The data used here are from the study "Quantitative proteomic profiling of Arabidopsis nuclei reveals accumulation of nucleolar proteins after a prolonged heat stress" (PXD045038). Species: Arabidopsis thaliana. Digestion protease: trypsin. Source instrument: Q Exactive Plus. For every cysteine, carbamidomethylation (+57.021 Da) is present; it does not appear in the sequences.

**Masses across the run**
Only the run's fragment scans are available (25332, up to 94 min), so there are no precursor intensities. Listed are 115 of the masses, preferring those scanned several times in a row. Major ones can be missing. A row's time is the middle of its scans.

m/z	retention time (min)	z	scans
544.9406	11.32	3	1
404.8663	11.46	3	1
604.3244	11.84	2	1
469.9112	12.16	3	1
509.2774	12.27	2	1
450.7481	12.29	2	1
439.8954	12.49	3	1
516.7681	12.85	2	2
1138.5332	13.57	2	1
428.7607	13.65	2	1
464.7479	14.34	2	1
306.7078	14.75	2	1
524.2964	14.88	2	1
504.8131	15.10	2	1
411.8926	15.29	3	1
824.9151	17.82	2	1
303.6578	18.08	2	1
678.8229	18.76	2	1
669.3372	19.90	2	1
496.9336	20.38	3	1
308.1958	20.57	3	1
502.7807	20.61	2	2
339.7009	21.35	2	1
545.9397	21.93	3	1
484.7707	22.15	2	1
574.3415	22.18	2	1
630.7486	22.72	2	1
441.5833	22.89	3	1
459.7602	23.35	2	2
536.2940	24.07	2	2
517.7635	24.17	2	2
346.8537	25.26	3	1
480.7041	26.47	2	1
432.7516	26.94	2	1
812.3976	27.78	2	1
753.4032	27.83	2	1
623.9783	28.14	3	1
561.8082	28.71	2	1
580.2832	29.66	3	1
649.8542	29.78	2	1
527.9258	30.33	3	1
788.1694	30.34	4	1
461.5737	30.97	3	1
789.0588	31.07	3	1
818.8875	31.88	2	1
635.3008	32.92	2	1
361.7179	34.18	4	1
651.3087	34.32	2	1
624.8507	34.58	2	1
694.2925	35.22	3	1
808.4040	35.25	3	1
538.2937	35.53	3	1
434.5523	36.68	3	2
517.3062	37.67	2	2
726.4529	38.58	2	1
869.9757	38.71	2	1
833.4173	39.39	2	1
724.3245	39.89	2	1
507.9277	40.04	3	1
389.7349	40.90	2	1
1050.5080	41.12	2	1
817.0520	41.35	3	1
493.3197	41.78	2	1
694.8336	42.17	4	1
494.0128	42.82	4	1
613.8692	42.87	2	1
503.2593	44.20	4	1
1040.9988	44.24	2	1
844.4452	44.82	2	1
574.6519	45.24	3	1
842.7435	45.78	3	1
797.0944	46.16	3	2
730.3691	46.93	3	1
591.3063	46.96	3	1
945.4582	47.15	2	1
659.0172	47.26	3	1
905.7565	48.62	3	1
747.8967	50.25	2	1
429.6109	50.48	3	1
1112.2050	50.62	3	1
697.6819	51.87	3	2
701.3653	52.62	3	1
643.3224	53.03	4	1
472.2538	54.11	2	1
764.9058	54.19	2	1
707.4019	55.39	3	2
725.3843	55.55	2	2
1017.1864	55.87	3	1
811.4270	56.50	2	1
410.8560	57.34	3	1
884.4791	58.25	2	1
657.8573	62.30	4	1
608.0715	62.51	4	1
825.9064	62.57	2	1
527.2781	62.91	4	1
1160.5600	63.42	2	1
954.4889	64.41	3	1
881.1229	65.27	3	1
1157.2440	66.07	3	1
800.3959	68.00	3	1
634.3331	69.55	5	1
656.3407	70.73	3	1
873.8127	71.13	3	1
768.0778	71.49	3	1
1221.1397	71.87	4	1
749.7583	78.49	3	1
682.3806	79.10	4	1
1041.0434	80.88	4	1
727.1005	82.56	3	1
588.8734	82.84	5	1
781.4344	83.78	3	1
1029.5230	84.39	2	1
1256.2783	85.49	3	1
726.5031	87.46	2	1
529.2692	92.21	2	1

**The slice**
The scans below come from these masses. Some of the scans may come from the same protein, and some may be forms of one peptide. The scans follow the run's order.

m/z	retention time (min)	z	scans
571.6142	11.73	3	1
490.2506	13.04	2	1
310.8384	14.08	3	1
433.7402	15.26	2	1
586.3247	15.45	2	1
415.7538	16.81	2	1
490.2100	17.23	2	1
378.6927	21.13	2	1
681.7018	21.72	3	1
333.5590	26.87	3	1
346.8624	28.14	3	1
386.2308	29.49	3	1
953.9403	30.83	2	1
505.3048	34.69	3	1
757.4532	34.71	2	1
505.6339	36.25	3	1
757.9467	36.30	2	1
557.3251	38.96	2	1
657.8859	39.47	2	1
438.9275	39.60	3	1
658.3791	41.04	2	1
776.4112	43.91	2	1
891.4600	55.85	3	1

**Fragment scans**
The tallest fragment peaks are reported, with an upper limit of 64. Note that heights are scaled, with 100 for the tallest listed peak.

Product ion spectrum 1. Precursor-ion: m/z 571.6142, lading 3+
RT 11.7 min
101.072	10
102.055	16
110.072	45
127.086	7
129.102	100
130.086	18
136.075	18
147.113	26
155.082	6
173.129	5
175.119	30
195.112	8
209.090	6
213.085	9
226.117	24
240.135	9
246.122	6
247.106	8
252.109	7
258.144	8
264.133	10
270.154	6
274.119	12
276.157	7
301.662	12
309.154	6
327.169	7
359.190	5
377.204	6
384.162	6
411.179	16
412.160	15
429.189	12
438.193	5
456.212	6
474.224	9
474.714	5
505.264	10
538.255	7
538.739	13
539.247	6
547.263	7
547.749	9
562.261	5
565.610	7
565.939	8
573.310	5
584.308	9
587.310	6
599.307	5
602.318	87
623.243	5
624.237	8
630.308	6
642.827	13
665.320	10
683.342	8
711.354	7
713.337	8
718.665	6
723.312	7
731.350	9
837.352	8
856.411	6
Annotated peaks: y1 +K (147.113); y2 +E (276.157); y3 +T (377.204); y5 +GA (505.264); y6 +P (602.318); y6^2+ (301.662); y12^2+ (642.827); y13^2+ +H (711.354); b3 +QYH (429.189); y1-H2O (129.102); y1-NH3 (130.086); y2-H2O (258.144); y3-H2O (359.190); y6-H2O (584.308); b2-H2O (274.119); b3-H2O (411.179); b3-NH3 (412.160); b5-NH3 (624.237); b6-NH3 (723.312); b7-NH3 (837.352); b9-H2O^2+ (547.263); b9-NH3^2+ (547.749); a1 (101.072); a2 (264.133); precursor-H2O^3+ (565.610); precursor-NH3^3+ (565.939); internal PG-CO (127.086); internal PG (155.082); internal PD (213.085); internal PGA (226.117); internal PGAT (327.169); internal PGATE (456.212); internal PDVNKE (683.342); immonium E (102.055); immonium H (110.072); immonium Y (136.075)
Leading candidate: QYHPDVNKEPGATEK
Confidence: confident, 99%
Source protein: Uncharacterized protein (At1g80030, A0A654EVN8)

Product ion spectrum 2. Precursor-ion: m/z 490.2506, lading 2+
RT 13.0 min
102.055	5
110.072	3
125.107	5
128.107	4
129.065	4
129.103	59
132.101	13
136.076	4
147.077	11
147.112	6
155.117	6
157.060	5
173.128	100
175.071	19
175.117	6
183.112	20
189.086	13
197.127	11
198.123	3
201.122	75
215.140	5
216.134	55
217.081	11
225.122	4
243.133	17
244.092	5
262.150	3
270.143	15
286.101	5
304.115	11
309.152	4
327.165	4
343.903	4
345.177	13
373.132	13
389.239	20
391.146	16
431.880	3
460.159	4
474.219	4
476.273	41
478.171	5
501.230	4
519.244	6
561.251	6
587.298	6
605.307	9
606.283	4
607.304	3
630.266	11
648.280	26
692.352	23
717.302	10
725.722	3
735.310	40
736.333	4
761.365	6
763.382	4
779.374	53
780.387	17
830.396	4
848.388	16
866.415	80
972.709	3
Annotated peaks: y1 +L (132.101); y3 +KE (389.239); y4 +S (476.273); y5 +E (605.307); y6 +S (692.352); y7 +S (779.374); y8 +S (866.415); b2 +IS (201.122); b8 (848.388); y2-H2O (243.133); y5-H2O (587.298); y7-H2O (761.365); b2-H2O (183.112); b3-H2O (270.143); b8-H2O (830.396); a2 (173.128); internal SS-CO (147.077); internal SS-H2O (157.060); internal SS (175.071); internal SE-CO (189.086); internal SK-H2O (198.123); internal SK (216.134); internal SE (217.081); internal SSE-H2O (286.101); internal SSE (304.115); internal ESK-H2O (327.165); internal ESK (345.177); internal SSSE (391.146); internal ESKE (474.219); immonium E (102.055)
Leading candidate: ISSSESKEL
Confidence: confident, 99%
Source protein: 22.0 kDa heat shock protein (HSP22.0, Q38806)

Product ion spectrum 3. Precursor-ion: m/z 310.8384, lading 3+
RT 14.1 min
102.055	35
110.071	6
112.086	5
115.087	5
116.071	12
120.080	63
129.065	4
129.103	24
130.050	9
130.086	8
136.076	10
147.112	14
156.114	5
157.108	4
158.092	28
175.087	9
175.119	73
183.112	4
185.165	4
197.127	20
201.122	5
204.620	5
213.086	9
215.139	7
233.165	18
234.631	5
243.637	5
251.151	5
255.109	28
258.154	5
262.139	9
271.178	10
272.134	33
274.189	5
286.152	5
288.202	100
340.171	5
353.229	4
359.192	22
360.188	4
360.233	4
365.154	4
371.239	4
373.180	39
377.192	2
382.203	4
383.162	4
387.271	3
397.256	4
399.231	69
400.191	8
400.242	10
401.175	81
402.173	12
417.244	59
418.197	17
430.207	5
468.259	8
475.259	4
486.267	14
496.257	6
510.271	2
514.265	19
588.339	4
Annotated peaks: y1 +R (175.119); y2 +L (288.202); y3 +E (417.244); b2 +DR (272.134); b3 +E (401.175); b4 +I (514.265); y1-H2O (157.108); y1-NH3 (158.092); y2-NH3 (271.178); y3-H2O (399.231); b2-NH3 (255.109); b3-H2O (383.162); b4-H2O (496.257); a3 (373.180); a4 (486.267); internal RE-CO (258.154); internal RE (286.152); immonium E (102.055); immonium R-NH3 (112.086)
Leading candidate: DREIELR
Confidence: likely, 80%

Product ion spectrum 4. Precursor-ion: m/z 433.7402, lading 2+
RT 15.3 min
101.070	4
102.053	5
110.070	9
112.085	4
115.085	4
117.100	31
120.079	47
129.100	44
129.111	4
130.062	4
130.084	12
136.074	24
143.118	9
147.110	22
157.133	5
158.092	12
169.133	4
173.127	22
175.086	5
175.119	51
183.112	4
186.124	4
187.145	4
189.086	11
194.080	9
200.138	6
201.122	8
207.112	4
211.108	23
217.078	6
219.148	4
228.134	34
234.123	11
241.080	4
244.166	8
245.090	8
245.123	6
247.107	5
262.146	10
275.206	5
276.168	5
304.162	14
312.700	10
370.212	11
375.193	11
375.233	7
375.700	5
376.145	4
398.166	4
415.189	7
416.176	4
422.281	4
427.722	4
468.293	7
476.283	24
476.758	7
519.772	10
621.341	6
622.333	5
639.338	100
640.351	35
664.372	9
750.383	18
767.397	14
Annotated peaks: y1 +R (175.119); y2 +S (262.146); y3 +L (375.233); y4 +T (476.283); y5 +Y (639.338); y6 +Q (767.397); b2 +VQ (228.134); y1-NH3 (158.092); y2-NH3 (245.123); y5-H2O (621.341); y6-NH3 (750.383); y6-H2O^2+ (375.193); y6-NH3^2+ (375.700); b2-NH3 (211.108); a2 (200.138); internal LS-CO (173.127); internal LS-H2O (183.112); internal LS (201.122); immonium Q (101.070); immonium R-NH3 (112.085); immonium Y (136.074)
Leading candidate: VQYTLSR
Confidence: confident, 99%
Source protein: Small ribosomal subunit protein uS4y (RPS9C, Q9FLF0)

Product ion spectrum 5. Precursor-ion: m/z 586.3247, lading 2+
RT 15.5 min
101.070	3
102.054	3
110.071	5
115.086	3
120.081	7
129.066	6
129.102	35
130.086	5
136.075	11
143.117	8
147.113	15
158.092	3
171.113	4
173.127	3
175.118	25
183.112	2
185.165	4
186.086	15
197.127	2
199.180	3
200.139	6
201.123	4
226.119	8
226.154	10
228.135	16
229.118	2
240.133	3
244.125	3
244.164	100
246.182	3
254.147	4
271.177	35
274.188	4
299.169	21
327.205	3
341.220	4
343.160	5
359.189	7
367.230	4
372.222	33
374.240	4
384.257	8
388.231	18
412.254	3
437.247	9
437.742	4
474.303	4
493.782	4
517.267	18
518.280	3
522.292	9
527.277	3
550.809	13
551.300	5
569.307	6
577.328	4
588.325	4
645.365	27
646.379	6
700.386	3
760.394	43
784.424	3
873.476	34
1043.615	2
Annotated peaks: y1 +R (175.118); y2 +V (274.188); y4 +GG (388.231); y5 +E (517.267); y6 +K (645.365); y7 +D (760.394); y8 +L (873.476); y8^2+ (437.247); y9^2+ +L (493.782); y10^2+ +G (522.292); y11^2+ +G (550.809); b2 +AG (129.066); b3 +G (186.086); b4 +L (299.169); b5 +L (412.254); b6 +D (527.277); b8 +KE (784.424); a2 (101.070); a3 (158.092); a4 (271.177); a5 (384.257); precursor-H2O^2+ (577.328); internal GGL (228.135); internal EGGV (343.160); immonium E (102.054)
Leading candidate: AGGLLDKEGGVR
Confidence: confident, 99%
Source protein: Uncharacterized protein At5g02240 (At5g02240, Q94EG6)

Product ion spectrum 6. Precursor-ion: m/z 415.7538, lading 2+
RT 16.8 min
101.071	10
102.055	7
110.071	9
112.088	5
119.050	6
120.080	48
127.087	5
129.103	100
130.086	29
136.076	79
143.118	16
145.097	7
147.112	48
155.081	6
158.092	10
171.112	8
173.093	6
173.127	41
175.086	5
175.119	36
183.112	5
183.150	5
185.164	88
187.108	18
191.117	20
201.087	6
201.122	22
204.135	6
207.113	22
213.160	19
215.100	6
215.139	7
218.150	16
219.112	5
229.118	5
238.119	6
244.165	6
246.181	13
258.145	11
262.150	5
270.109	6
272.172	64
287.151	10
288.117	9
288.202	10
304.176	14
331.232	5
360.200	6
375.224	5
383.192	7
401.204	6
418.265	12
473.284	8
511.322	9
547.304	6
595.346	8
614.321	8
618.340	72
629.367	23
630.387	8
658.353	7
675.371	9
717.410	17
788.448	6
Annotated peaks: y1 +K (147.112); y2 +A (218.150); y3 +L (331.232); y4 +S (418.265); y5 +E (547.304); y6 +A (618.340); y7 +V (717.410); b2 +LV (213.160); y1-H2O (129.103); y1-NH3 (130.086); y2-NH3 (201.122); b6-H2O (595.346); a2 (185.164); internal AES-H2O (270.109); internal AES (288.117); internal AESL (401.204); immonium E (102.055)
Leading candidate: LVAESLAK
Confidence: confident, 99%
Source protein: Nicalin (At3g44330, A0A654FDL4)

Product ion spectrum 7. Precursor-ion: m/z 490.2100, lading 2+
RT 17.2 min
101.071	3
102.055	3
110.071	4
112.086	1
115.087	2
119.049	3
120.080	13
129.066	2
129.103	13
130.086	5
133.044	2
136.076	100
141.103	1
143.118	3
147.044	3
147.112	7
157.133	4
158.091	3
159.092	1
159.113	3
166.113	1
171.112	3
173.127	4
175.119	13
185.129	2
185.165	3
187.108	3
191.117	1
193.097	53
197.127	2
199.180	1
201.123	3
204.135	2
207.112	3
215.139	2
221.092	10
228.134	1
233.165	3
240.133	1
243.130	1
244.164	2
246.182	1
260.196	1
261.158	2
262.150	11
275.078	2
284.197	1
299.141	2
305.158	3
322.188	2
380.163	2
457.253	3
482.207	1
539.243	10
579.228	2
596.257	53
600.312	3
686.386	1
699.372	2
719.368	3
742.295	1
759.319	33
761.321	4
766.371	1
Annotated peaks: y1 +R (175.119); y2 +F (322.188); y4 +GC (539.243); y5 +G (596.257); y6 +Y (759.319); y6^2+ (380.163); b2 +GY (221.092); y1-NH3 (158.091); y2-NH3 (305.158); y5-NH3 (579.228); y6-NH3 (742.295); a2 (193.097); internal GGC (275.078); immonium R-NH3 (112.086); immonium F (120.080); immonium C(cam) (133.044); immonium Y (136.076)
Leading candidate: GYYGGCFR
Confidence: confident, 99%
Source protein: Glycine-rich protein (At2g05540, A0A178VXA9)

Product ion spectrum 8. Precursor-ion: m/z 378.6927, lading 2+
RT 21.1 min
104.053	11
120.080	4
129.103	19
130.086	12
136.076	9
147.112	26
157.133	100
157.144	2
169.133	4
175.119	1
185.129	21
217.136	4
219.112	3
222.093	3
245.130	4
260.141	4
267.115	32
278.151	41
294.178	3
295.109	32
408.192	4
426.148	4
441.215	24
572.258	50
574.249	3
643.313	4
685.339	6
Annotated peaks: none made
Leading candidate: not identified

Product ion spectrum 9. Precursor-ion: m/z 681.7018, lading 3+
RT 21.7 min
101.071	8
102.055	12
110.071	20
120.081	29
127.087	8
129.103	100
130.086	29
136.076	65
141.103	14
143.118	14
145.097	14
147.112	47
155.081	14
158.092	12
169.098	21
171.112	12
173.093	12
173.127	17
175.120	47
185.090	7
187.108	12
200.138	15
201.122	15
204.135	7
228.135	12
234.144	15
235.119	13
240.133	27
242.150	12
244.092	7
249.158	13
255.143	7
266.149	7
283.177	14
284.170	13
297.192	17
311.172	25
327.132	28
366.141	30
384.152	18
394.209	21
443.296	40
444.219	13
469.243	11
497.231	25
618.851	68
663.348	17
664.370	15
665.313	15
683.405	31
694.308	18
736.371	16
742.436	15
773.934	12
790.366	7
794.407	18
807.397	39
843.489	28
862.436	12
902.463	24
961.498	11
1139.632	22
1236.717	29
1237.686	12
Annotated peaks: y1 +K (147.112); y4 +PAK (443.296); y7 +AEV (742.436); y8 +T (843.489); y11 +PAQ (1139.632); y12 +P (1236.717); y12^2+ (618.851); y16^2+ (773.934); b2 +GP (155.081); b5 +GGD (384.152); b6 +I (497.231); b8 +PA (665.313); b9 +A (736.371); b10 +A (807.397); y1-H2O (129.103); y1-NH3 (130.086); b5-H2O (366.141); a2 (127.087); internal PAA (240.133); internal APP (266.149); internal PAK (297.192); internal PAAA (311.172); internal PPAQ (394.209); immonium Q (101.071); immonium E (102.055)
Leading candidate: GPGGDIPAAAPPAQTAEVPAKK
Confidence: confident, 99%
Source protein: Large ribosomal subunit protein eL19y (RPL19C, P49693)

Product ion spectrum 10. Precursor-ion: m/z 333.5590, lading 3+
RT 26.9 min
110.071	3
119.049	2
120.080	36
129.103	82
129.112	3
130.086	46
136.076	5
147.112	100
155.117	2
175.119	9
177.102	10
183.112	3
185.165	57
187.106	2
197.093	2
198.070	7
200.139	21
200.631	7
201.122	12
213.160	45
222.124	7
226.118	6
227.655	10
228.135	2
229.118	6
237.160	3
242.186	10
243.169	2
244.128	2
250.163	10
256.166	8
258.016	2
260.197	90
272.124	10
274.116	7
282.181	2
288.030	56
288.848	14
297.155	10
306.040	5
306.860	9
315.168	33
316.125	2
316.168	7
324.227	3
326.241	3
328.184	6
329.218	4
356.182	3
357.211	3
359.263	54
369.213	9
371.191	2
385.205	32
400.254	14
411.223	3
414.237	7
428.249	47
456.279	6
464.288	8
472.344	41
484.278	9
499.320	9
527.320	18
Annotated peaks: y1 +K (147.112); y2 +L (260.197); y3 +V (359.263); y4 +I (472.344); b2 +AK (200.139); b3 +D (315.168); b4 +I (428.249); b5 +V (527.320); y1-H2O (129.103); y1-NH3 (130.086); y2-H2O (242.186); y2-NH3 (243.169); b2-NH3 (183.112); b3-H2O (297.155); b4-NH3 (411.223); a4 (400.254); a5 (499.320); internal IV-CO (185.165); internal DI-CO (201.122); internal IV (213.160); internal DI (229.118); internal KD (244.128); internal IVI (326.241); internal DIV (328.184); internal KDI (357.211); internal KDIV (456.279)
Leading candidate: AKDIVIVLK
Confidence: confident, 99%
Source protein: T1N15.25 (Q9LP61)

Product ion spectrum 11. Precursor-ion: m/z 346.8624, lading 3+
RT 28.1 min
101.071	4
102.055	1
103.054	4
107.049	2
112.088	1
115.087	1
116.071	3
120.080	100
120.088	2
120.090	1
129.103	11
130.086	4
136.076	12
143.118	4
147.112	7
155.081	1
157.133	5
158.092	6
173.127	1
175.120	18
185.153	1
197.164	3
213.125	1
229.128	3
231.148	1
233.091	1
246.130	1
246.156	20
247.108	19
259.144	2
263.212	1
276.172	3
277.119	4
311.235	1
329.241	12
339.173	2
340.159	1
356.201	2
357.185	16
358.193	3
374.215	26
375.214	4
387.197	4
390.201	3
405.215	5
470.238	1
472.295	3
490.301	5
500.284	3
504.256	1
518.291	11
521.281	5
Annotated peaks: y1 +R (175.120); y2 +A (246.156); y3 +Q (374.215); y4 +F (521.281); b2 +KF (276.172); b3 +E (405.215); b4 +L (518.291); y1-NH3 (158.092); y2-NH3 (229.128); y3-NH3 (357.185); y4-NH3 (504.256); b2-NH3 (259.144); b3-H2O (387.197); b4-H2O (500.284); a4 (490.301); internal FE (277.119); internal FEL (390.201); immonium Q (101.071); immonium E (102.055); immonium R-NH3 (112.088); immonium F (120.080)
Leading candidate: KFELFQAR
Confidence: confident, 99%
Source protein: T1N15.25 (Q9LP61)

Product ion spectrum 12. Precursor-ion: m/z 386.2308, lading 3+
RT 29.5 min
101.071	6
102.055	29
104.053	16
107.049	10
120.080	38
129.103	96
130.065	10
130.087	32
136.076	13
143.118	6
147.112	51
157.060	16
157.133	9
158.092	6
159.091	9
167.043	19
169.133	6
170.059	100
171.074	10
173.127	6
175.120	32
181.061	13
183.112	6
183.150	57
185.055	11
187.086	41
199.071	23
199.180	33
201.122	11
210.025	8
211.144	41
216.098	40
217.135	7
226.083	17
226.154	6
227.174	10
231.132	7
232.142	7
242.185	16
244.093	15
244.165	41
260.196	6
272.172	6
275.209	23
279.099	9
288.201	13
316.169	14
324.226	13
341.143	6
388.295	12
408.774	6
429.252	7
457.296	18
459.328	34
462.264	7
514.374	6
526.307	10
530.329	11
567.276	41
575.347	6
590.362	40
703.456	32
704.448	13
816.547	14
Annotated peaks: y1 +K (147.112); y2 +K (275.209); y3 +L (388.295); y4 +A (459.328); y5 +M (590.362); y6 +I (703.456); y7 +L (816.547); y7^2+ (408.774); y8^2+ +P (457.296); b2 +NE (244.093); b3 +P (341.143); y1-H2O (129.103); y1-NH3 (130.087); b2-H2O (226.083); a2 (216.098); internal IMA (316.169); internal PLI (324.226); internal LIMA (429.252); internal PLIMA (526.307); immonium E (102.055); immonium M (104.053)
Leading candidate: NEPLIMALKK
Confidence: confident, 99%
Source protein: Nicalin (At3g44330, A0A654FDL4)

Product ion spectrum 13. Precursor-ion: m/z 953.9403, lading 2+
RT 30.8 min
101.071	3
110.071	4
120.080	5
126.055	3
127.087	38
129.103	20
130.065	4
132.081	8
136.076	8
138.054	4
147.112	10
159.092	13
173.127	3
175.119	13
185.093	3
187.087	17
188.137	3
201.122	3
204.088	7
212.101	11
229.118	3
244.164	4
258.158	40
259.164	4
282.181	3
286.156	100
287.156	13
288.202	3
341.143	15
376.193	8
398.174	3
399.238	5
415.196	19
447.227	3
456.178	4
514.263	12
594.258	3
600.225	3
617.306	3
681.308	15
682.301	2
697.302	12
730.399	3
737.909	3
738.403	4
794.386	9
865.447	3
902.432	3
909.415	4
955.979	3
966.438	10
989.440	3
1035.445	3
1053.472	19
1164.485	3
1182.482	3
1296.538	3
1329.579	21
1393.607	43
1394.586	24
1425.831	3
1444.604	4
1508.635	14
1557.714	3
Annotated peaks: y1 +R (175.119); y3 +NS (376.193); y4 +A (447.227); y5 +M(ox) (594.258); y6 +S (681.308); y7 +I (794.386); y8 +D (909.415); y9 +G (966.438); y10 +S (1053.472); y11 +E (1182.482); y12 +N (1296.538); y13 +P (1393.607); y13^2+ (697.302); y14 +D (1508.635); b2 +VW (286.156); b3 +L (399.238); b4 +D (514.263); y6-CH4SO (617.306); y9-CH4SO (902.432); y10-H2O (1035.445); y11-H2O (1164.485); y15-CH4SO (1557.714); a2 (258.158); internal IS-CO (173.127); internal IS (201.122); internal PN (212.101); internal LD (229.118); internal WLD (415.196); internal PNESGD (600.225); immonium W (159.092)
Leading candidate: VWLDPNESGDISM(ox)ANSR
Confidence: probable, 90%

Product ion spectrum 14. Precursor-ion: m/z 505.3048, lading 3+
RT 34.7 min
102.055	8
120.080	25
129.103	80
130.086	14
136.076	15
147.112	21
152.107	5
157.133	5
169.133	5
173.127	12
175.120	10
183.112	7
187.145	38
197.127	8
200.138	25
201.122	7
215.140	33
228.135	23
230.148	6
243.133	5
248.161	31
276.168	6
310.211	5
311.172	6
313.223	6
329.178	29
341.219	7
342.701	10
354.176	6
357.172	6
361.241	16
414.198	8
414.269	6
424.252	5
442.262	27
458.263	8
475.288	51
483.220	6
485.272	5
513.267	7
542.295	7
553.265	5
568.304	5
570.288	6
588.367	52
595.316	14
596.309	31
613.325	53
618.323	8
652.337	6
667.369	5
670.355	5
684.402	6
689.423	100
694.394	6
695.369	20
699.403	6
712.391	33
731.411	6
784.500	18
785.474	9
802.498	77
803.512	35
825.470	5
Annotated peaks: y1 +K (147.112); y2 +T (248.161); y3 +L (361.241); y4 +N (475.288); y5 +I (588.367); y6 +T (689.423); y7 +L (802.498); b2 +AK (200.138); b3 +L (313.223); b4 +E (442.262); b6 +NG (613.325); b7 +V (712.391); b8 +L (825.470); b13^2+ (684.402); y1-H2O (129.103); y1-NH3 (130.086); y2-H2O (230.148); y4-NH3 (458.263); y7-H2O (784.500); y7-NH3 (785.474); b2-NH3 (183.112); b4-H2O (424.252); b6-H2O (595.316); b6-NH3 (596.309); b7-H2O (694.394); b7-NH3 (695.369); a4 (414.269); internal LT-CO (187.145); internal LT-H2O (197.127); internal LT (215.140); internal IN (228.135); internal LE (243.133); internal TIN-H2O (311.172); internal TIN (329.178); internal LEN (357.172); internal LENG (414.198); internal KLEN (485.272); immonium E (102.055)
Leading candidate: AKLENGVLTINLTK
Confidence: confident, 99%
Source protein: 22.0 kDa heat shock protein (HSP22.0, Q38806)

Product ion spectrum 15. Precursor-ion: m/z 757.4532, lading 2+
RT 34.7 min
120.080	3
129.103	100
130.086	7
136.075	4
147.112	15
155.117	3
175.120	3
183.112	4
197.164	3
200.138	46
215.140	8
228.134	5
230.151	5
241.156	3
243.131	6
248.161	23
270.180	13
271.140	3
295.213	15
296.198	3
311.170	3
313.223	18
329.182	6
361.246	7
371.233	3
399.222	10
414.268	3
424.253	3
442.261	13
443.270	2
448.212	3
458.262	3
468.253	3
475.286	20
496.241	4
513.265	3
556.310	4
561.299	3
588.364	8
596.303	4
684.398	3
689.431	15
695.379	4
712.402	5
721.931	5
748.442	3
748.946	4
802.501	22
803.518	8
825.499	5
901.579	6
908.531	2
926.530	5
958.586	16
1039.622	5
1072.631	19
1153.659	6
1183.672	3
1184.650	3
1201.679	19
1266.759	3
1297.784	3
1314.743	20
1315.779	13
The same neutral mass as scan 14, in a different charge state and at about the same time. Recurring here: scan 14's b13^2+, y1, y2, y3, y4, y5, y6 and y7.
Annotated peaks: y1 +K (147.112); y2 +T (248.161); y3 +L (361.246); y4 +N (475.286); y5 +I (588.364); y6 +T (689.431); y7 +L (802.501); y8 +V (901.579); y9 +G (958.586); y10 +N (1072.631); y11 +E (1201.679); y12 +L (1314.743); y13^2+ +K (721.931); b2 +AK (200.138); b3 +L (313.223); b4 +E (442.261); b5 +N (556.310); b7 +GV (712.402); b8 +L (825.499); b9 +T (926.530); b10 +I (1039.622); b11 +N (1153.659); b12 +L (1266.759); b13^2+ +T (684.398); y1-H2O (129.103); y1-NH3 (130.086); y2-H2O (230.151); y4-NH3 (458.262); y11-H2O (1183.672); y11-NH3 (1184.650); b2-NH3 (183.112); b3-H2O (295.213); b3-NH3 (296.198); b4-H2O (424.253); b6-NH3 (596.303); b7-NH3 (695.379); b9-H2O (908.531); a4 (414.268); precursor-H2O^2+ (748.442); precursor-NH3^2+ (748.946); internal LT (215.140); internal IN (228.134); internal GVL (270.180); internal NGV (271.140); internal TIN-H2O (311.170); internal TIN (329.182)
Leading candidate: AKLENGVLTINLTK
Confidence: confident, 99%
Source protein: 22.0 kDa heat shock protein (HSP22.0, Q38806)

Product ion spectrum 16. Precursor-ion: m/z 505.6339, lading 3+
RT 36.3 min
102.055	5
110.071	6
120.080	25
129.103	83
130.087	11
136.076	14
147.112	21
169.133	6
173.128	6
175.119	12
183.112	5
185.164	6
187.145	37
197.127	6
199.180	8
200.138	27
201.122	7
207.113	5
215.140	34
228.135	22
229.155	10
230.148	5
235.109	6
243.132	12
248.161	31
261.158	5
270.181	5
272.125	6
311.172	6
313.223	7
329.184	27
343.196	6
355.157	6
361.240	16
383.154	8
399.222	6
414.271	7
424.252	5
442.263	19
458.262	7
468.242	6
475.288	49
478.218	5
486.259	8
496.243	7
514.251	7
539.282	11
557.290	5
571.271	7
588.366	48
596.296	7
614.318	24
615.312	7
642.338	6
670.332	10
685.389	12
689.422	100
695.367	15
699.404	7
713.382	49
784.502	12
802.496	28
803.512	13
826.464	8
Against scan 14, the neutral mass is about 0.99 Da heavier. Recurring here: that scan's b4, y1, y2, y3, y4, y5, y6 and y7. Moved by the same mass: scan 14's b6 to 614.318, b7 to 713.382, b8 to 826.464.
Annotated peaks: y1 +K (147.112); y2 +T (248.161); y3 +L (361.240); y4 +N (475.288); y5 +I (588.366); y6 +T (689.422); y7 +L (802.496); b2 +AK (200.138); b3 +L (313.223); b4 +E (442.263); b5 +N(deam) (557.290); b6 +G (614.318); b7 +V (713.382); b8 +L (826.464); y1-H2O (129.103); y1-NH3 (130.087); y2-H2O (230.148); y4-NH3 (458.262); y7-H2O (784.502); b2-NH3 (183.112); b4-H2O (424.252); b5-H2O (539.282); b6-H2O (596.296); b7-H2O (695.367); a4 (414.271); a7 (685.389); internal LT-CO (187.145); internal LT-H2O (197.127); internal LT (215.140); internal IN (228.135); internal LE (243.132); internal GVL (270.181); internal N(deam)GV (272.125); internal TIN-H2O (311.172); internal TIN (329.184); immonium E (102.055)
Leading candidate: AKLEN(deam)GVLTINLTK
Confidence: confident, 99%
Source protein: 22.0 kDa heat shock protein (HSP22.0, Q38806)

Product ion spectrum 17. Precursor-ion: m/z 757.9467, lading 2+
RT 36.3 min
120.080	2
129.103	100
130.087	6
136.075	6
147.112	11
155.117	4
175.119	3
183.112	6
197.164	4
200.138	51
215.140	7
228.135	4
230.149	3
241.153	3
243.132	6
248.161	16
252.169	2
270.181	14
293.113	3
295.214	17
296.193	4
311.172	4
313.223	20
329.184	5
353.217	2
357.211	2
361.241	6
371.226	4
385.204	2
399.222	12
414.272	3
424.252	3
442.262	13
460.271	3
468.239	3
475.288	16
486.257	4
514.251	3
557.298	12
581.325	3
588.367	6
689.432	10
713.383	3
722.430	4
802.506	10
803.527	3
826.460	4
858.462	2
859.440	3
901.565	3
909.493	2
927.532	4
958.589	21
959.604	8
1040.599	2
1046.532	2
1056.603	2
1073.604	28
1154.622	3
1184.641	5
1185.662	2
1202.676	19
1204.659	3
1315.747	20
The same neutral mass as scan 16, in a different charge state and at about the same time. The peaks in common include that scan's b8, y1, y2, y3, y4, y5, y6 and y7.
Annotated peaks: y1 +K (147.112); y2 +T (248.161); y3 +L (361.241); y4 +N (475.288); y5 +I (588.367); y6 +T (689.432); y7 +L (802.506); y8 +V (901.565); y9 +G (958.589); y10 +N(deam) (1073.604); y11 +E (1202.676); y12 +L (1315.747); y13^2+ +K (722.430); b2 +AK (200.138); b3 +L (313.223); b4 +E (442.262); b5 +N(deam) (557.298); b7 +GV (713.383); b8 +L (826.460); b9 +T (927.532); b10 +I (1040.599); b11 +N (1154.622); y1-H2O (129.103); y1-NH3 (130.087); y2-H2O (230.149); y10-NH3 (1056.603); y11-H2O (1184.641); b2-NH3 (183.112); b3-H2O (295.214); b3-NH3 (296.193); b4-H2O (424.252); b9-H2O (909.493); a4 (414.272); internal LT (215.140); internal IN (228.135); internal LE (243.132); internal GVL (270.181); internal TIN-H2O (311.172); internal TIN (329.184); internal KLE-H2O (353.217); internal KLE (371.226); internal KLEN(deam) (486.257)
Leading candidate: AKLEN(deam)GVLTINLTK
Confidence: confident, 99%
Source protein: 22.0 kDa heat shock protein (HSP22.0, Q38806)

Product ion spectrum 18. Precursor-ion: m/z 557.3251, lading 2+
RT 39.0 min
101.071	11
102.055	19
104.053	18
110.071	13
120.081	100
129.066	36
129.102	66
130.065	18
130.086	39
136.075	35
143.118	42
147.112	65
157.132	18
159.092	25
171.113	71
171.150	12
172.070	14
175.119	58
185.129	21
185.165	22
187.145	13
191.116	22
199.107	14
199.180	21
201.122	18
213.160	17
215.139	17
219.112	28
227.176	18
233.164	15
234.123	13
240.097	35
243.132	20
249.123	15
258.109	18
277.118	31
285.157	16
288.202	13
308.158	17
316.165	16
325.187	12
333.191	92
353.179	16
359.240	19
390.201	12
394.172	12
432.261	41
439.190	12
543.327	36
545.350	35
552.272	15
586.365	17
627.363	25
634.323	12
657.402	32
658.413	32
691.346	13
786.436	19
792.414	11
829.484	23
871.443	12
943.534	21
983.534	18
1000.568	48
Annotated peaks: y1 +K (147.112); y2 +W (333.191); y3 +V (432.261); y4 +L (545.350); y7 +GNI (829.484); y8 +N (943.534); y9 +G (1000.568); b2 +LG (171.113); b3 +N (285.157); y1-H2O (129.102); y1-NH3 (130.086); y2-NH3 (316.165); y9-NH3 (983.534); b5-NH3 (439.190); b6-NH3 (552.272); a2 (143.118); immonium W (159.092)
Leading candidate: LGNGNILVWK
Confidence: confident, 99%
Source protein: Uncharacterized protein At5g02240 (At5g02240, Q94EG6)

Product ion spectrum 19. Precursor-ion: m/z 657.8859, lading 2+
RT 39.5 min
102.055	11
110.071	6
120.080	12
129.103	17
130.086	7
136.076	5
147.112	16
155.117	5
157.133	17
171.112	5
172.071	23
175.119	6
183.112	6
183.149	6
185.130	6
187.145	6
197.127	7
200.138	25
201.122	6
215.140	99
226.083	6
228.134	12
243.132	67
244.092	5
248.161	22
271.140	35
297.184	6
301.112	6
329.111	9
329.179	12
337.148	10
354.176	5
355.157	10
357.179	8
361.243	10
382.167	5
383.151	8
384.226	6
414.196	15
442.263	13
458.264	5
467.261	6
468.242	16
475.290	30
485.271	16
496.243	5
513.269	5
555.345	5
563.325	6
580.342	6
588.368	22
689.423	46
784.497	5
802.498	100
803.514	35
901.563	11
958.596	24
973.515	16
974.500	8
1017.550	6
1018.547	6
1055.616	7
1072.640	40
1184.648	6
Relative to scan 15, this peptide measures about 199.13 Da lighter. The peaks in common include that scan's y3, y4, y5, y6, y7, y8, y9 and y10. Shifted by that mass: that scan's b4 to 243.132 (b2 here), b5 to 357.179 (b3 here), b7 to 513.269 (b5 here).
Annotated peaks: y1 +K (147.112); y2 +T (248.161); y3 +L (361.243); y4 +N (475.290); y5 +I (588.368); y6 +T (689.423); y7 +L (802.498); y8 +V (901.563); y9 +G (958.596); y10 +N (1072.640); b2 +LE (243.132); b3 +N (357.179); b4 +G (414.196); b5 +V (513.269); y1-H2O (129.103); y1-NH3 (130.086); y4-NH3 (458.264); y7-H2O (784.497); y10-NH3 (1055.616); y11-NH3 (1184.648); b5-NH3 (496.243); a2 (215.140); a3 (329.179); a5 (485.271); internal NG (172.071); internal IN-CO (200.138); internal EN-H2O (226.083); internal IN (228.134); internal EN (244.092); internal NGV (271.140); internal ENG (301.112); internal NGVL (384.226); internal LTIN (442.263); immonium E (102.055)
Leading candidate: LENGVLTINLTK
Confidence: confident, 99%
Source protein: 22.0 kDa heat shock protein (HSP22.0, Q38806)

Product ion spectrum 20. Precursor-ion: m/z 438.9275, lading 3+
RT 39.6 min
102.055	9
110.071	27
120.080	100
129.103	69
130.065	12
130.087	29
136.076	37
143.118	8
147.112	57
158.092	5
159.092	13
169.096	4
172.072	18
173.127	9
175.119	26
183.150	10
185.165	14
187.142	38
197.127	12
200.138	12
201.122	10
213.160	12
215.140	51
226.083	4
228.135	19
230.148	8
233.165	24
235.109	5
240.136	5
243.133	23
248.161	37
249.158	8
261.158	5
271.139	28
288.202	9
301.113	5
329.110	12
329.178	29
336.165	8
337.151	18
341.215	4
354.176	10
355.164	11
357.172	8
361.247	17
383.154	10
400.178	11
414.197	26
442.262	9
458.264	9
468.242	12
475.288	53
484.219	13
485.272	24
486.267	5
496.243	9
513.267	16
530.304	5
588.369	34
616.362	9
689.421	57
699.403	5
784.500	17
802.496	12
Same neutral mass as scan 19, in a different charge state and at about the same time. Shared peaks include scan 19's b5, y1, y2, y3, y4, y5, y6 and y7.
Annotated peaks: y1 +K (147.112); y2 +T (248.161); y3 +L (361.247); y4 +N (475.288); y5 +I (588.369); y6 +T (689.421); y7 +L (802.496); b2 +LE (243.133); b3 +N (357.172); b4 +G (414.197); b5 +V (513.267); y1-H2O (129.103); y1-NH3 (130.087); y2-H2O (230.148); y4-NH3 (458.264); y7-H2O (784.500); b5-NH3 (496.243); a2 (215.140); a3 (329.178); a5 (485.272); internal NG (172.072); internal VL-CO (185.165); internal IN-CO (200.138); internal VL (213.160); internal IN (228.135); internal NGV (271.139); internal ENG (301.113); internal INL (341.215); internal ENGV (400.178); internal LTIN (442.262); immonium E (102.055)
Leading candidate: LENGVLTINLTK
Confidence: confident, 99%
Source protein: 22.0 kDa heat shock protein (HSP22.0, Q38806)

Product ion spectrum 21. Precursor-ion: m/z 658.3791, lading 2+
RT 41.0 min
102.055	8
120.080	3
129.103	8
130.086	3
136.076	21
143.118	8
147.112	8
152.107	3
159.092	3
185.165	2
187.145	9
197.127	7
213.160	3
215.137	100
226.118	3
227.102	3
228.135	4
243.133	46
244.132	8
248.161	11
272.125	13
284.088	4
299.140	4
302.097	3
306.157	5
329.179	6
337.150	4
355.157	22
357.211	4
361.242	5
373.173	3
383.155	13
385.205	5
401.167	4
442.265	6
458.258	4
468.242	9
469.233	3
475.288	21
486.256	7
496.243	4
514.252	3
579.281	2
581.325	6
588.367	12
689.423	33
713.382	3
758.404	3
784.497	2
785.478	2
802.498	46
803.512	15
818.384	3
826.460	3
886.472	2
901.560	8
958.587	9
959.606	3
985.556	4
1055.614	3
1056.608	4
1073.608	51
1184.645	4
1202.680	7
Against scan 20, this peptide measures about 0.98 Da heavier. The peaks in common include that scan's b2, y1, y2, y3, y4, y5, y6 and y7. Moved by the same mass: that scan's b5 to 514.252.
Annotated peaks: y1 +K (147.112); y2 +T (248.161); y3 +L (361.242); y4 +N (475.288); y5 +I (588.367); y6 +T (689.423); y7 +L (802.498); y8 +V (901.560); y9 +G (958.587); y10 +N(deam) (1073.608); y11 +E (1202.680); b2 +LE (243.133); b5 +N(deam)GV (514.252); y1-H2O (129.103); y1-NH3 (130.086); y4-NH3 (458.258); y7-H2O (784.497); y7-NH3 (785.478); y10-H2O (1055.614); y10-NH3 (1056.608); y11-H2O (1184.645); b5-H2O (496.243); a2 (215.137); a5 (486.256); internal VL-CO (185.165); internal VL (213.160); internal IN (228.135); internal N(deam)GV (272.125); internal EN(deam)G-H2O (284.088); internal EN(deam)G (302.097); internal TIN (329.179); internal N(deam)GVL (385.205); internal EN(deam)GV (401.167); internal LTIN (442.265); immonium E (102.055)
Leading candidate: LEN(deam)GVLTINLTK
Confidence: confident, 99%
Source protein: 22.0 kDa heat shock protein (HSP22.0, Q38806)

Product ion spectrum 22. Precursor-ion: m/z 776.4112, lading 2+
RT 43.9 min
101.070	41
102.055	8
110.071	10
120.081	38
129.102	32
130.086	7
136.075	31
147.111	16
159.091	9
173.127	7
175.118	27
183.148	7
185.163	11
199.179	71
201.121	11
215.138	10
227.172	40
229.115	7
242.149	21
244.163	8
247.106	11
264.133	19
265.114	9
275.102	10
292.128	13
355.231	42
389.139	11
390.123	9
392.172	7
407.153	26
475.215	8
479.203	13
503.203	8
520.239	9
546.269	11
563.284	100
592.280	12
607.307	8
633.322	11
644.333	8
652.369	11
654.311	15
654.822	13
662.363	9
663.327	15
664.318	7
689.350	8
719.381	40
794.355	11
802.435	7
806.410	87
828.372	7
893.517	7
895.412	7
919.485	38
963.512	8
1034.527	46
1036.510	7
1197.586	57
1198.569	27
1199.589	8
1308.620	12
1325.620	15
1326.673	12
Annotated peaks: y1 +R (175.118); y5 (563.284); y6 +V (662.363); y7 +G (719.381); y8 +S (806.410); y9 +I (919.485); y10 +D (1034.527); y11 +Y (1197.586); y12^2+ +Q (663.327); b2 +LI (227.172); b3 +Q (355.231); b5 +YD (633.322); y5-NH3 (546.269); y12-NH3 (1308.620); y12-H2O^2+ (654.311); y12-NH3^2+ (654.822); a2 (199.179); internal IS-CO (173.127); internal IS (201.121); internal DI (229.115); internal IQ (242.149); internal QY-CO (264.133); internal QY (292.128); internal QYD (407.153); internal IQYD (520.239); immonium Q (101.070); immonium F (120.081); immonium Y (136.075)
Leading candidate: LIQYDISGVPFGSR
Confidence: confident, 99%
Source protein: Nicalin (At3g44330, A0A654FDL4)

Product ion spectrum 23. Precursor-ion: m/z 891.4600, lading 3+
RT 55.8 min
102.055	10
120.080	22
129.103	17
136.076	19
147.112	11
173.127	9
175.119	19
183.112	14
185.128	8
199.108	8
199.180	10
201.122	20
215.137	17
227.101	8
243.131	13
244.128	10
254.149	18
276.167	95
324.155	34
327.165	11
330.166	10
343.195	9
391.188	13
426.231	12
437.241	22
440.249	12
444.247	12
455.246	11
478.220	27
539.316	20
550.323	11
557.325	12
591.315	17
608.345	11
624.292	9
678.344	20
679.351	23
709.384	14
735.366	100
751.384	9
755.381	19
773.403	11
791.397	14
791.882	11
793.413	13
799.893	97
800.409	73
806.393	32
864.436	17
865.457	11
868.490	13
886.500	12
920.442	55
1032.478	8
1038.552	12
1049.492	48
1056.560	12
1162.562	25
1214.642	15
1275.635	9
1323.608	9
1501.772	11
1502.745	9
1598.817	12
Annotated peaks: y1 +R (175.119); y2 +T (276.167); y3 +D (391.188); y4 +S (478.220); y5 +L (591.315); y6 +S (678.344); y7 +G (735.366); y8 +A (806.393); y9 +N (920.442); y10 +E (1049.492); y11 +L (1162.562); y12 +L (1275.635); y14 +PE (1501.772); y14^2+ (751.384); y15 +P (1598.817); y15^2+ (799.893); b2 +VT (201.122); b4 +AA (343.195); b5 +T (444.247); b6 +L (557.325); b8 +SE (773.403); b9 +L (886.500); y10-NH3 (1032.478); y15-NH3^2+ (791.397); b2-H2O (183.112); b3-H2O (254.149); b5-H2O (426.231); b6-H2O (539.316); b8-H2O (755.381); b9-H2O (868.490); b11-H2O (1056.560); a2 (173.127); internal TP (199.108); internal TL (215.137); internal PE (227.101); internal TAA (244.128); internal PPE (324.155); internal LSE (330.166); internal PPEL (437.241); internal PPELL (550.323); immonium E (102.055)
Leading candidate: VTAATLSELSTPPELLENAGSLSDTR
Confidence: possible, 50%
Could also be: VTAATISELSTPPELLENAGSLSDTR, possible, 50%
The I/L forms fit the peaks equally well.
Source protein: Nicalin (At3g44330, A0A654FDL4)

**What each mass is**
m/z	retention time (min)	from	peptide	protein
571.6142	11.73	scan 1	QYHPDVNKEPGATEK	Uncharacterized protein (A0A654EVN8)
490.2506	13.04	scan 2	ISSSESKEL	HSP22.0
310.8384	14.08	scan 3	DREIELR (uncertain)	-
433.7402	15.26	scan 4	VQYTLSR	RPS9C
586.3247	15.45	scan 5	AGGLLDKEGGVR	At5g02240
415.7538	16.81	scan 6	LVAESLAK	Nicalin (A0A654FDL4)
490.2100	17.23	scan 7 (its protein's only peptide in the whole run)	GYYGGCFR	Glycine-rich protein (A0A178VXA9) (rests on one peptide)
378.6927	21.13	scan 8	unknown	-
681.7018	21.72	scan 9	GPGGDIPAAAPPAQTAEVPAKK	RPL19C
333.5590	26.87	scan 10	AKDIVIVLK	T1N15.25 (Q9LP61)
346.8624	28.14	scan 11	KFELFQAR	T1N15.25 (Q9LP61)
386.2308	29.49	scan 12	NEPLIMALKK	Nicalin (A0A654FDL4)
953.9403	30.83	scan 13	VWLDPNESGDISM(ox)ANSR	-
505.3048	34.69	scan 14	AKLENGVLTINLTK	HSP22.0
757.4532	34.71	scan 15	AKLENGVLTINLTK	HSP22.0
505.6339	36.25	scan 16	AKLEN(deam)GVLTINLTK	HSP22.0
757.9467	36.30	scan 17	AKLEN(deam)GVLTINLTK	HSP22.0
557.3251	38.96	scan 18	LGNGNILVWK	At5g02240
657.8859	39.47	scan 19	LENGVLTINLTK	HSP22.0
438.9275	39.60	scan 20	LENGVLTINLTK	HSP22.0
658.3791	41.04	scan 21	LEN(deam)GVLTINLTK	HSP22.0
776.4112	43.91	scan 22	LIQYDISGVPFGSR	Nicalin (A0A654FDL4)
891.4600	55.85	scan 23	VTAATLSELSTPPELLENAGSLSDTR (I or L uncertain)	Nicalin (A0A654FDL4)

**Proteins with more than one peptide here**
- Scans 2, 14, 15, 16, 17, 19, 20 and 21: 3 peptides of 22.0 kDa heat shock protein (HSP22.0, Q38806). These scans cover residues 150-163 and 187-195 of its 195 residues.
- Scans 5 and 18: 2 peptides of Uncharacterized protein At5g02240 (At5g02240, Q94EG6). These scans cover residues 146-155 and 174-185 of its 253 residues.
- Scans 6, 12, 22 and 23: 4 peptides of Nicalin (At3g44330, A0A654FDL4). These scans cover residues 47-60, 380-405, 419-426 and 472-481 of its 565 residues.
- Scans 10 and 11: 2 peptides of T1N15.25 (Q9LP61). These scans cover residues 514-530 of its 594 residues.